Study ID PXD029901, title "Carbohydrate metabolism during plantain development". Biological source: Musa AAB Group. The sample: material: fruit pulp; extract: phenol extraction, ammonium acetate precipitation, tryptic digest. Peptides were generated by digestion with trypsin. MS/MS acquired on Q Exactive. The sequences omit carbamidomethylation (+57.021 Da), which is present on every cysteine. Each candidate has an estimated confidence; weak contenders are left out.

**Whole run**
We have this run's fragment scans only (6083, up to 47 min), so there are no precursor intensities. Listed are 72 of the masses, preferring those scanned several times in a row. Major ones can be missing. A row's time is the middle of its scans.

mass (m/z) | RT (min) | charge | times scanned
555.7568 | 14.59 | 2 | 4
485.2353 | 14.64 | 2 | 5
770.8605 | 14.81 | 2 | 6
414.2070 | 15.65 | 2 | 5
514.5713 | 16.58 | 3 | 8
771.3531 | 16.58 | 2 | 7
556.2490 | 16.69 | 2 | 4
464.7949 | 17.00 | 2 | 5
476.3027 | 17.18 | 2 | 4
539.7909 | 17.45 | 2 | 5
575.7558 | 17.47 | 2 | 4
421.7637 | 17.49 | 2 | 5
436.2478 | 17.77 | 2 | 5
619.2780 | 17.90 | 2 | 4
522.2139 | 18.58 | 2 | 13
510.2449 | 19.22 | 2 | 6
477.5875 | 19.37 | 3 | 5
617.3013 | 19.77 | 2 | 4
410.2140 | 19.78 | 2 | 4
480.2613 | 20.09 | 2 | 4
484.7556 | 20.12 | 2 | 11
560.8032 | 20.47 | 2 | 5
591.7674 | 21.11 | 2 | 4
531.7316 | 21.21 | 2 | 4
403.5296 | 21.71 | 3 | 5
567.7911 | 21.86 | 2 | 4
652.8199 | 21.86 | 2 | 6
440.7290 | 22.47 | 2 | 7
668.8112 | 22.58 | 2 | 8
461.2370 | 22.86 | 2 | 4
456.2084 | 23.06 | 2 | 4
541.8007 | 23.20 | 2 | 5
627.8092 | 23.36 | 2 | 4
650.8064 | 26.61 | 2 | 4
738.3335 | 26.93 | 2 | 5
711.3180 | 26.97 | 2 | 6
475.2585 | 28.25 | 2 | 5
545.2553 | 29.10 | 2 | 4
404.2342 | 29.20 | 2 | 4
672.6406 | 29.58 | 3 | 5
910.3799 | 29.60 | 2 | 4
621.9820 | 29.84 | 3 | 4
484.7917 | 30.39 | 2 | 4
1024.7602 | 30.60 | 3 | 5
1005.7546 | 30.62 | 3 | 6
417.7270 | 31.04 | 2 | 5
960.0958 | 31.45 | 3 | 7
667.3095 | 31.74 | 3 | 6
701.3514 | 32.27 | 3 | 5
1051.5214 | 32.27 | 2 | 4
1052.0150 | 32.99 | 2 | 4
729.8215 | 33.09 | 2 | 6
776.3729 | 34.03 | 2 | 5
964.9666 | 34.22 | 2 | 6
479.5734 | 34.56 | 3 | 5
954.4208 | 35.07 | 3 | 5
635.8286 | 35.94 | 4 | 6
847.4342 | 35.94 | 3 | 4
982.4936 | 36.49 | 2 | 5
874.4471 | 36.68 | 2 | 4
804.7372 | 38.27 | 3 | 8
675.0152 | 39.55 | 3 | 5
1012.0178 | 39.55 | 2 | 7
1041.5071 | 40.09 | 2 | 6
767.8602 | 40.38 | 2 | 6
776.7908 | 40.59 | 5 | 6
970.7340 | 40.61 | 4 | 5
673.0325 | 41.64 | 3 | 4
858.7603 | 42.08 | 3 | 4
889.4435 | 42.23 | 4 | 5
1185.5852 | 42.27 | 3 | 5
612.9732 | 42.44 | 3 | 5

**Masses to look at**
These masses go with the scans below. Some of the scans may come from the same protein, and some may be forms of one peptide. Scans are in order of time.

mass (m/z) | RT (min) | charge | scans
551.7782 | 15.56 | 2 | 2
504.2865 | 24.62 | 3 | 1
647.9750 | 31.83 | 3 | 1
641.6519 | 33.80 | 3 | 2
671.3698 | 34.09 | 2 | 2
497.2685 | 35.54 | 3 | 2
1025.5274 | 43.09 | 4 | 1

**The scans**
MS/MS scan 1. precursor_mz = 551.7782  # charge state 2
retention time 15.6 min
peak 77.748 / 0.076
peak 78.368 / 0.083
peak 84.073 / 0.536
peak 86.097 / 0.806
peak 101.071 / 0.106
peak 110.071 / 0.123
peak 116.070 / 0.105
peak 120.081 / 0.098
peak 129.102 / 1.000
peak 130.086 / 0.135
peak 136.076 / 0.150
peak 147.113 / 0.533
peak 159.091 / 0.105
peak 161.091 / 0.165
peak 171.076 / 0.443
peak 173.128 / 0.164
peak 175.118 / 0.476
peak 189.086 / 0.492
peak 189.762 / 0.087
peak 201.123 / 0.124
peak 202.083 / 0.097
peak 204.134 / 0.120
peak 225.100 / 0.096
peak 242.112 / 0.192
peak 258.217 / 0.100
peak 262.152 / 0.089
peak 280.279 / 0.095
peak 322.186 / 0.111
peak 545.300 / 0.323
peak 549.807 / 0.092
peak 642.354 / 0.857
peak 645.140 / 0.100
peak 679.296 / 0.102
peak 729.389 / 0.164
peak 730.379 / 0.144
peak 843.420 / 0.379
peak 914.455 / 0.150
First choice: STANSPPVSSR, very strong, 99%
From: (wild Malaysian banana) hypothetical protein (GSMUA_48470.1, A0A8D7FHD8, Musa acuminata)
Peak labels: 642.35 y6, 189.09 b2, 175.12 y1, 171.08 b2-H2O, 843.42 y8, 545.30 y5, 242.11 b3-H2O, 161.09 a2, 729.39 y7, 914.46 y9, 202.08 internal NS, 262.15 y2

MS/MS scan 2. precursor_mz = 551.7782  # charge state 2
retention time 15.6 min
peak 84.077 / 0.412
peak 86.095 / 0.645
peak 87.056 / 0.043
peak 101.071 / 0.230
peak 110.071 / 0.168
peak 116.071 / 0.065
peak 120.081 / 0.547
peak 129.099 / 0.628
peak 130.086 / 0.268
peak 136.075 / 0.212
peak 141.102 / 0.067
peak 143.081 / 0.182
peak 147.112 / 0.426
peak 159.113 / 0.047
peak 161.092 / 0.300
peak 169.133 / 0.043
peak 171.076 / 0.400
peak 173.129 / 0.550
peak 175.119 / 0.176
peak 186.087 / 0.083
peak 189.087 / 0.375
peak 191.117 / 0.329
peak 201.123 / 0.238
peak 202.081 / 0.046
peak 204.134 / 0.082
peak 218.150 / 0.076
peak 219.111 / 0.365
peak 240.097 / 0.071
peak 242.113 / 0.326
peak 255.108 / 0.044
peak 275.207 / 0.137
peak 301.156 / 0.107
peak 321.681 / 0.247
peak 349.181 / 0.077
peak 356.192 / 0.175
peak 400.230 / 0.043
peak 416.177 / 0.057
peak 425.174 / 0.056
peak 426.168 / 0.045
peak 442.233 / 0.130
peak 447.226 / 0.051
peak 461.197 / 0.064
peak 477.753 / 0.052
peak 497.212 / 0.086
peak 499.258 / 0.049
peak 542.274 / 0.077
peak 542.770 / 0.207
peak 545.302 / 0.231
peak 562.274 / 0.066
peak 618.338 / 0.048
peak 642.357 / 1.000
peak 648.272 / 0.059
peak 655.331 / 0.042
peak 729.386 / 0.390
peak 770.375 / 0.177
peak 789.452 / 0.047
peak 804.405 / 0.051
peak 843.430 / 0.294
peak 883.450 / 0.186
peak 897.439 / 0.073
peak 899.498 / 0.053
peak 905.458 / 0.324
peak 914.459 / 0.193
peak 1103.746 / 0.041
Same precursor as scan 1 and at about the same time. Recurring here: that scan's b2, y1, y5, y6, y7, y8 and y9.
First choice: STANSPPVSSR, very strong, 99%
From: (wild Malaysian banana) hypothetical protein (GSMUA_48470.1, A0A8D7FHD8, Musa acuminata)
Peak labels: 642.36 y6, 171.08 b2-H2O, 729.39 y7, 189.09 b2, 242.11 b3-H2O, 161.09 a2, 843.43 y8, 321.68 y6²⁺, 545.30 y5, 542.77 precursor-H2O²⁺, 914.46 y9, 175.12 y1, 356.19 y7-H2O²⁺, 349.18 y3, 897.44 y9-NH3, 461.20 b5, 499.26 y10-H2O²⁺, 87.06 immonium N

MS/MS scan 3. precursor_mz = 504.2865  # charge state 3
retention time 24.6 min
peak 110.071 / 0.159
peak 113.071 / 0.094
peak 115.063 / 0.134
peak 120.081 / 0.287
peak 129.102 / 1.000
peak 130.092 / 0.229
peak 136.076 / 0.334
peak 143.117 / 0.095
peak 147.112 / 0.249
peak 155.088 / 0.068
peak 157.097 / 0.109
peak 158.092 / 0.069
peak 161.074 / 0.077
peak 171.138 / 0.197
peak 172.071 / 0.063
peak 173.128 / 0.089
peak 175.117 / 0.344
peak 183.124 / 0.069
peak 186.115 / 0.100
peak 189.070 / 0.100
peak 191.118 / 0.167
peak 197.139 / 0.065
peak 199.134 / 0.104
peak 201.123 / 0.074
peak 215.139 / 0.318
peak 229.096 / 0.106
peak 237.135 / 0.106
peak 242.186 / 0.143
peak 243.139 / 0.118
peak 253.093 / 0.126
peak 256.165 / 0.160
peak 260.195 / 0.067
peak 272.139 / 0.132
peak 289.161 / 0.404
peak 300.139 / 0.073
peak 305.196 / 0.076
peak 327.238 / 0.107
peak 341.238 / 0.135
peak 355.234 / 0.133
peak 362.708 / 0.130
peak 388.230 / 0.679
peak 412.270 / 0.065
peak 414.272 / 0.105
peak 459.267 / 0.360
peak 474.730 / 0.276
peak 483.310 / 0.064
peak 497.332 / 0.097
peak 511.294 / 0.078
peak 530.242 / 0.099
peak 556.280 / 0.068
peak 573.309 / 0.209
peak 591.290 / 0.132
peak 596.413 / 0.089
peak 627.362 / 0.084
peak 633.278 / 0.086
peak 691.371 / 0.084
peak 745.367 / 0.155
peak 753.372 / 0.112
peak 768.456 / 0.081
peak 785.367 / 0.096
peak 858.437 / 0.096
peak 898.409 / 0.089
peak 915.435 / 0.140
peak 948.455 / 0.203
First choice: IKVVGVGGGGNNAVNR, strong, 90%
From: (wild Malaysian banana) hypothetical protein (GSMUA_48470.1, A0A8D7FHD8, Musa acuminata)
Peak labels: 388.23 y3, 289.16 y2, 459.27 y4, 175.12 y1, 573.31 y5, 256.17 internal VVG, 242.19 b2, 915.44 y10, 355.23 internal VVGV, 327.24 internal KVV, 596.41 b6, 898.41 y10-NH3, 158.09 y1-NH3, 556.28 y5-NH3, 172.07 internal GGG

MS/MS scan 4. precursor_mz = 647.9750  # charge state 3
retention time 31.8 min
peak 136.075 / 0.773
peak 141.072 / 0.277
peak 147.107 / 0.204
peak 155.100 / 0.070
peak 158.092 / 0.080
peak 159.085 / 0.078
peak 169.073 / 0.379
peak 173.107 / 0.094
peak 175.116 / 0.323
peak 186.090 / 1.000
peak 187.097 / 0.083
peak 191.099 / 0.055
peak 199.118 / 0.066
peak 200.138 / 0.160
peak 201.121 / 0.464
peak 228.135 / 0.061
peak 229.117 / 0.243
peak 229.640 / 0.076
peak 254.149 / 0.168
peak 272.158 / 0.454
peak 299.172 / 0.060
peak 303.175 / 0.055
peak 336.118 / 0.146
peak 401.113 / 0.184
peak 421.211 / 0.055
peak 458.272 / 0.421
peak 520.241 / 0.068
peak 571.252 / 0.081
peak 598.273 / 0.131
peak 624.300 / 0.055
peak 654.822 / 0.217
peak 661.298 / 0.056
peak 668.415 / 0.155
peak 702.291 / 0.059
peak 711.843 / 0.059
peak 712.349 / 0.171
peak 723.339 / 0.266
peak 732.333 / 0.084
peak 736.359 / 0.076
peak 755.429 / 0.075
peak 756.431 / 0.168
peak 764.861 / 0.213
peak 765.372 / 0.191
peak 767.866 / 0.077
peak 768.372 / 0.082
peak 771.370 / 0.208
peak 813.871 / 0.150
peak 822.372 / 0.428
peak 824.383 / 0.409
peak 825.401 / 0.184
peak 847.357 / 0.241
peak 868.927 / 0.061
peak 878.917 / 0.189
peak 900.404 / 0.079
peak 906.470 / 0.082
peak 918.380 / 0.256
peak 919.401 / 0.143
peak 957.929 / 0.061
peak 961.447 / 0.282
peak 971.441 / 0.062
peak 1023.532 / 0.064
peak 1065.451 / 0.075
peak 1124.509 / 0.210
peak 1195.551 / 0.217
First choice: ANLN[Deamidated]GYLAYHTGQSFER, strong, 90%
From: ATP-dependent Clp protease proteolytic subunit (GSMUA_83800.1, A0A8D6ZLU0, Musa acuminata)
Peak labels: 186.09 b2, 136.08 immonium Y, 201.12 internal LN[Deamidated]-CO, 822.37 y14²⁺, 824.38 y7, 175.12 y1, 961.45 y8, 723.34 y6, 229.12 internal LN[Deamidated], 1195.55 y10, 654.82 y11²⁺, 764.86 y13²⁺, 1124.51 y9, 878.92 y15²⁺, 200.14 internal NL-CO, 813.87 y14-NH3²⁺, 336.12 internal N[Deamidated]GY, 598.27 y10²⁺, 158.09 a2, 736.36 y12²⁺, 228.14 internal NL, 299.17 b3

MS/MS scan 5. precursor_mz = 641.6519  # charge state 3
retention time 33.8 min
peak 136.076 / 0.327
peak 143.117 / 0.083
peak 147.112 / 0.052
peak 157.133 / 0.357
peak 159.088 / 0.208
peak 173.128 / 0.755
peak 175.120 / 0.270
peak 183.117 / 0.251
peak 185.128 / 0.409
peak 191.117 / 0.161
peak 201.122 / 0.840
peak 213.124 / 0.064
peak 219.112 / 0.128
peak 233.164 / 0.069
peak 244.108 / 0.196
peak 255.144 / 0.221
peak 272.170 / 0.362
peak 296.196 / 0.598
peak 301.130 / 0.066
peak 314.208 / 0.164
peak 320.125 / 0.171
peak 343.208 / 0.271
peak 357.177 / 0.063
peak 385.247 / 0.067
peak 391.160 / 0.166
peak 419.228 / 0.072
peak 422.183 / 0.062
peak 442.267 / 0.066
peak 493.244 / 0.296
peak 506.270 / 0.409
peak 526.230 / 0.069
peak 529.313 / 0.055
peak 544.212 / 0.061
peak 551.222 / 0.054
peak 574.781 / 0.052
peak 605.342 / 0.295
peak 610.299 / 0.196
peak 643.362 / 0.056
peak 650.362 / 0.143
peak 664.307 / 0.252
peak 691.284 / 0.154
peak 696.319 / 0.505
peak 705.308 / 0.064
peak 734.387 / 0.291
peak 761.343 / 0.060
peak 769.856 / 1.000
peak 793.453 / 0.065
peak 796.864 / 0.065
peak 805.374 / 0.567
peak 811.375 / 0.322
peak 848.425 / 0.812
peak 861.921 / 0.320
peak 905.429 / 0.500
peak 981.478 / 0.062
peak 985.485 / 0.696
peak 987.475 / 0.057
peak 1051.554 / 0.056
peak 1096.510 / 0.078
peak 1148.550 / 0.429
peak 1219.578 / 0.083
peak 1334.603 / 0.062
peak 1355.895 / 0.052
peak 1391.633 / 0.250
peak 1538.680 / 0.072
First choice: ISLAFGDAYHNEVYAPR, very strong, 99%
From: (wild Malaysian banana) hypothetical protein (GSMUA_279050.1, A0A8D7F436, Musa acuminata)
Peak labels: 769.86 y13²⁺, 201.12 b2, 848.43 y7, 173.13 a2, 985.49 y8, 296.20 b3-H2O, 805.37 y14²⁺, 696.32 y12²⁺, 905.43 y16²⁺, 1148.55 y9, 185.13 internal LA, 506.27 y4, 272.17 y2, 157.13 internal LA-CO, 136.08 immonium Y, 861.92 y15²⁺, 493.24 y8²⁺, 605.34 y5, 734.39 y6, 343.21 y3, 175.12 y1, 1391.63 y12, 255.14 y2-NH3, 610.30 y10²⁺, 320.13 internal FGD, 391.16 internal AFGD, 314.21 b3, 191.12 internal AF-CO, 219.11 internal AF, 1219.58 y10, 419.23 internal SLAF, 1538.68 y13, 385.25 b4, 301.13 internal YH, 796.86 y14-NH3²⁺, 1334.60 y11, 544.21 internal YHNE, 761.34 y13-NH3²⁺, 574.78 y9²⁺

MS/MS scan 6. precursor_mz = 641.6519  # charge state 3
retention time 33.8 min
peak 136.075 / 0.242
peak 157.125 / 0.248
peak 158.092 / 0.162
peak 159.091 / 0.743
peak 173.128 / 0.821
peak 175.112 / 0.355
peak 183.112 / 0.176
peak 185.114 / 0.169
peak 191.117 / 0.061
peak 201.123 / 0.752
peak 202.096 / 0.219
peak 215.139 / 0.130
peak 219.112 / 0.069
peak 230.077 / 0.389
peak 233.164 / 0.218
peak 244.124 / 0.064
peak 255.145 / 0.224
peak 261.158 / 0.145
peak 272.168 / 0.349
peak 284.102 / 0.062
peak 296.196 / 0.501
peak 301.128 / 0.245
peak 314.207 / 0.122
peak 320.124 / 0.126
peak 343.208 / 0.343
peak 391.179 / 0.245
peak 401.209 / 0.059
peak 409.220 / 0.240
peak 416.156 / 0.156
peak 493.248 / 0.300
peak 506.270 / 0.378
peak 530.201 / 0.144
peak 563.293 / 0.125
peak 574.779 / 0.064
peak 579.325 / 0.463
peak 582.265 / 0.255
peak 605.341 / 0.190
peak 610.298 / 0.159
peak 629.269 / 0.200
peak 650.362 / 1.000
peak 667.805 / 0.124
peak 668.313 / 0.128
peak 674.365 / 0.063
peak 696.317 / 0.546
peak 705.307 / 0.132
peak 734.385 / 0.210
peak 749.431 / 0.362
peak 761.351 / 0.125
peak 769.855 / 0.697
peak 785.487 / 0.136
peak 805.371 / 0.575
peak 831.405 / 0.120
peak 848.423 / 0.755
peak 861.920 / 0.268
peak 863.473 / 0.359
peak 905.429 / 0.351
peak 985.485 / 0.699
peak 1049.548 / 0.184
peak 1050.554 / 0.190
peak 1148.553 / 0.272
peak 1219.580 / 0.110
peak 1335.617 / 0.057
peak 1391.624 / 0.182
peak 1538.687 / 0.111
Same precursor as scan 5 and at about the same time. Shared peaks include that scan's y10²⁺, y12, y12²⁺, y13, y13²⁺, y14²⁺, y15²⁺ and y16²⁺.
First choice: ISLAFGDAYHNEVYAPR, very strong, 99%
From: (wild Malaysian banana) hypothetical protein (GSMUA_279050.1, A0A8D7F436, Musa acuminata)
Peak labels: 173.13 a2, 848.42 y7, 201.12 b2, 985.49 y8, 769.86 y13²⁺, 805.37 y14²⁺, 696.32 y12²⁺, 296.20 b3-H2O, 506.27 y4, 905.43 y16²⁺, 272.17 y2, 343.21 y3, 493.25 y8²⁺, 1148.55 y9, 861.92 y15²⁺, 301.13 internal YH, 136.08 immonium Y, 255.15 y2-NH3, 734.39 y6, 605.34 y5, 1391.62 y12, 183.11 b2-H2O, 158.09 y1-NH3, 610.30 y10²⁺, 320.12 internal FGD, 761.35 y13-NH3²⁺, 667.81 y11²⁺, 314.21 b3, 831.41 y7-NH3, 1538.69 y13, 1219.58 y10, 219.11 internal AF, 574.78 y9²⁺, 191.12 internal AF-CO

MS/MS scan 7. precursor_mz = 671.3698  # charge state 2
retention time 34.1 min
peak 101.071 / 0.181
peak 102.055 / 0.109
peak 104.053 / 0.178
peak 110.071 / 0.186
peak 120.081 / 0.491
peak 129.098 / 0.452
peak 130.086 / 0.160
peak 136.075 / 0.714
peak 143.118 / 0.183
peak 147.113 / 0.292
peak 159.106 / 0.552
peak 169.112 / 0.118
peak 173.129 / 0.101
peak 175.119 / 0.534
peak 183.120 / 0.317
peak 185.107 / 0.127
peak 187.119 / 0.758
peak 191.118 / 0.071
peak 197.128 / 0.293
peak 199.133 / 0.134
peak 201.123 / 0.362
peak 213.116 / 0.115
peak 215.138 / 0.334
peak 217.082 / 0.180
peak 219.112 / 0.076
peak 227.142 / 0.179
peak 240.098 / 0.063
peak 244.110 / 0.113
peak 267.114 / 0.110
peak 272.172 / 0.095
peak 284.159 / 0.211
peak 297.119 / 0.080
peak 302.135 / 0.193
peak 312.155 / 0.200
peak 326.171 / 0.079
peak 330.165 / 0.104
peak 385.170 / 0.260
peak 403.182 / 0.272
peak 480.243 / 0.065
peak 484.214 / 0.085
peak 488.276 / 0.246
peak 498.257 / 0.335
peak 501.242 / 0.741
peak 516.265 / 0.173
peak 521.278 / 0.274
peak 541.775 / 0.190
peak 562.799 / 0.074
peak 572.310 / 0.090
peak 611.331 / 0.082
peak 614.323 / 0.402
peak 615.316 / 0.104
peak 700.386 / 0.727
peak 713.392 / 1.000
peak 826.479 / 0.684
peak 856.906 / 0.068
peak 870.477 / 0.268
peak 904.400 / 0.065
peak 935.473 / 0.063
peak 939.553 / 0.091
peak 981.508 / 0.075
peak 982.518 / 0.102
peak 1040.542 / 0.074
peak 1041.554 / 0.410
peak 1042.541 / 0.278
First choice: SVDTLIVIPNDR, very strong, 99%
From: (wild Malaysian banana) hypothetical protein (GSMUA_48470.1, A0A8D7FHD8, Musa acuminata)
Peak labels: 713.39 y6, 501.24 y4, 826.48 y7, 175.12 y1, 614.32 y5, 498.26 b5-H2O, 403.18 b4, 385.17 b4-H2O, 312.16 internal DTL-H2O, 302.14 b3, 516.27 b5, 330.17 internal DTL, 939.55 y8, 484.21 y4-NH3, 611.33 b6-H2O

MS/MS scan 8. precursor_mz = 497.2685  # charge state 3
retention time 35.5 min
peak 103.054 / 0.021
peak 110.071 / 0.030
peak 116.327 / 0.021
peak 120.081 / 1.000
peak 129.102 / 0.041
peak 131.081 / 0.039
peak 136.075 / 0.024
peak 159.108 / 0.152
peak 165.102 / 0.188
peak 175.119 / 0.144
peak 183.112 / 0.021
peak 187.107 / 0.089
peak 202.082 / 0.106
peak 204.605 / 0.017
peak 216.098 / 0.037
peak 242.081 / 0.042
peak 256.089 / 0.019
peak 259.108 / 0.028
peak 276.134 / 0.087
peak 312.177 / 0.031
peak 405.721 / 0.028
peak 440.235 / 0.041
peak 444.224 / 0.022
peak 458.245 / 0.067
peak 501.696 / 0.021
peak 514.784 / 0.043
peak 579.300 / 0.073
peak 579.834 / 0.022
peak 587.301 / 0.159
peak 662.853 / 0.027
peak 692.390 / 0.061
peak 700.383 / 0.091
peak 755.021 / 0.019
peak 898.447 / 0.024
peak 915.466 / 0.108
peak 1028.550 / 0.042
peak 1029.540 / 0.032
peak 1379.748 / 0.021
First choice: FQSVISQLFQHR, very strong, 99%
From: ATP-dependent Clp protease proteolytic subunit (GSMUA_83800.1, A0A8D6ZLU0, Musa acuminata)
Peak labels: 120.08 immonium F, 587.30 y4, 175.12 y1, 915.47 y7, 700.38 y5, 187.11 internal SV, 276.13 b2, 458.25 y7²⁺, 514.78 y8²⁺, 1028.55 y8, 440.24 y3, 216.10 internal QS, 312.18 y2, 110.07 immonium H, 259.11 b2-NH3, 662.85 y11-H2O²⁺, 898.45 y7-NH3, 444.22 b4-H2O

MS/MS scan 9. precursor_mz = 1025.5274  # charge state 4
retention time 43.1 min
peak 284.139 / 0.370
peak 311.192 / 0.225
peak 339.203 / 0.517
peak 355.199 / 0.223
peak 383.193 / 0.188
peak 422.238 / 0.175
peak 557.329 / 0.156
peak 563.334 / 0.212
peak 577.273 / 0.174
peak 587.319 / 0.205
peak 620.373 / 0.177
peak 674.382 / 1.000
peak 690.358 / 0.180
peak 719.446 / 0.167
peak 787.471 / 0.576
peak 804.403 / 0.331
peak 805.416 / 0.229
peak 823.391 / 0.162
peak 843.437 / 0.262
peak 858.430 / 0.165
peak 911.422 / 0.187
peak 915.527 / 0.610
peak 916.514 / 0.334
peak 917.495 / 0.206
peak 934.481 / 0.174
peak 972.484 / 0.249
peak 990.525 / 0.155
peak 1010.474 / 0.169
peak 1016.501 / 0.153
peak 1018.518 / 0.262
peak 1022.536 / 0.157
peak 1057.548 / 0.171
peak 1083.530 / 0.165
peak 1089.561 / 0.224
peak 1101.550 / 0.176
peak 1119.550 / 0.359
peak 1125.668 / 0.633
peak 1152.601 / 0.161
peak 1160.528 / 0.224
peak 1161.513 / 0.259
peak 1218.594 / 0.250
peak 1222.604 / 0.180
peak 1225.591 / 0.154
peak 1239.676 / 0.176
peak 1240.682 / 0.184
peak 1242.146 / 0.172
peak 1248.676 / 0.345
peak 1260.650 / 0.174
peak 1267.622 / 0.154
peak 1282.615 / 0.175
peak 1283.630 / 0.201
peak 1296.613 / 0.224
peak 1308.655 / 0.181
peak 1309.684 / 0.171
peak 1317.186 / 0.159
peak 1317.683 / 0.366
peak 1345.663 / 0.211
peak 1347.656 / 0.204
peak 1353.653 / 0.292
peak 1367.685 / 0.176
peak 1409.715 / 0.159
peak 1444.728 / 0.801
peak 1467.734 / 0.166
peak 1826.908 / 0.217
First choice: MIGSGLQGVEFYAINTDSQALLHSQAQNPLQIGEVLTR, strong, 90%
From: (wild Malaysian banana) hypothetical protein (GSMUA_48470.1, A0A8D7FHD8, Musa acuminata)
Peak labels: 674.38 y6, 1125.67 y10, 915.53 y8, 787.47 y7, 339.20 internal PLQ, 284.14 b3-H2O, 1317.68 y24²⁺ isotope, 1119.55 b11, 1353.65 b13, 843.44 b9, 972.48 b10, 563.33 y10²⁺, 1101.55 b11-H2O, 1282.62 b12, 1317.19 y24²⁺

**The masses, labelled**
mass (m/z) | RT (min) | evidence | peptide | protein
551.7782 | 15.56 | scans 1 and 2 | STANSPPVSSR | (wild Malaysian banana) hypothetical protein (A0A8D7FHD8)
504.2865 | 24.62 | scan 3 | IKVVGVGGGGNNAVNR | (wild Malaysian banana) hypothetical protein (A0A8D7FHD8)
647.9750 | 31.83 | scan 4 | ANLN[Deamidated]GYLAYHTGQSFER | ATP-dependent Clp protease proteolytic subunit (A0A8D6ZLU0)
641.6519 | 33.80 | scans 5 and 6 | ISLAFGDAYHNEVYAPR | (wild Malaysian banana) hypothetical protein (A0A8D7F436)
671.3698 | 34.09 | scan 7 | SVDTLIVIPNDR | (wild Malaysian banana) hypothetical protein (A0A8D7FHD8)
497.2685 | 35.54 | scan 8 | FQSVISQLFQHR | ATP-dependent Clp protease proteolytic subunit (A0A8D6ZLU0)
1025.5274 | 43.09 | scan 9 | MIGSGLQGVEFYAINTDSQALLHSQAQNPLQIGEVLTR | (wild Malaysian banana) hypothetical protein (A0A8D7FHD8)

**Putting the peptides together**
- Scans 1, 2, 3, 7 and 9: 4 peptides of (wild Malaysian banana) hypothetical protein (GSMUA_48470.1, A0A8D7FHD8, Musa acuminata). These scans cover residues 68-121, 215-226 and 404-414 of its 420 residues.
- Scans 4 and 8: 2 peptides of ATP-dependent Clp protease proteolytic subunit (GSMUA_83800.1, A0A8D6ZLU0, Musa acuminata). These scans cover residues 112-123 and 244-260 of its 301 residues.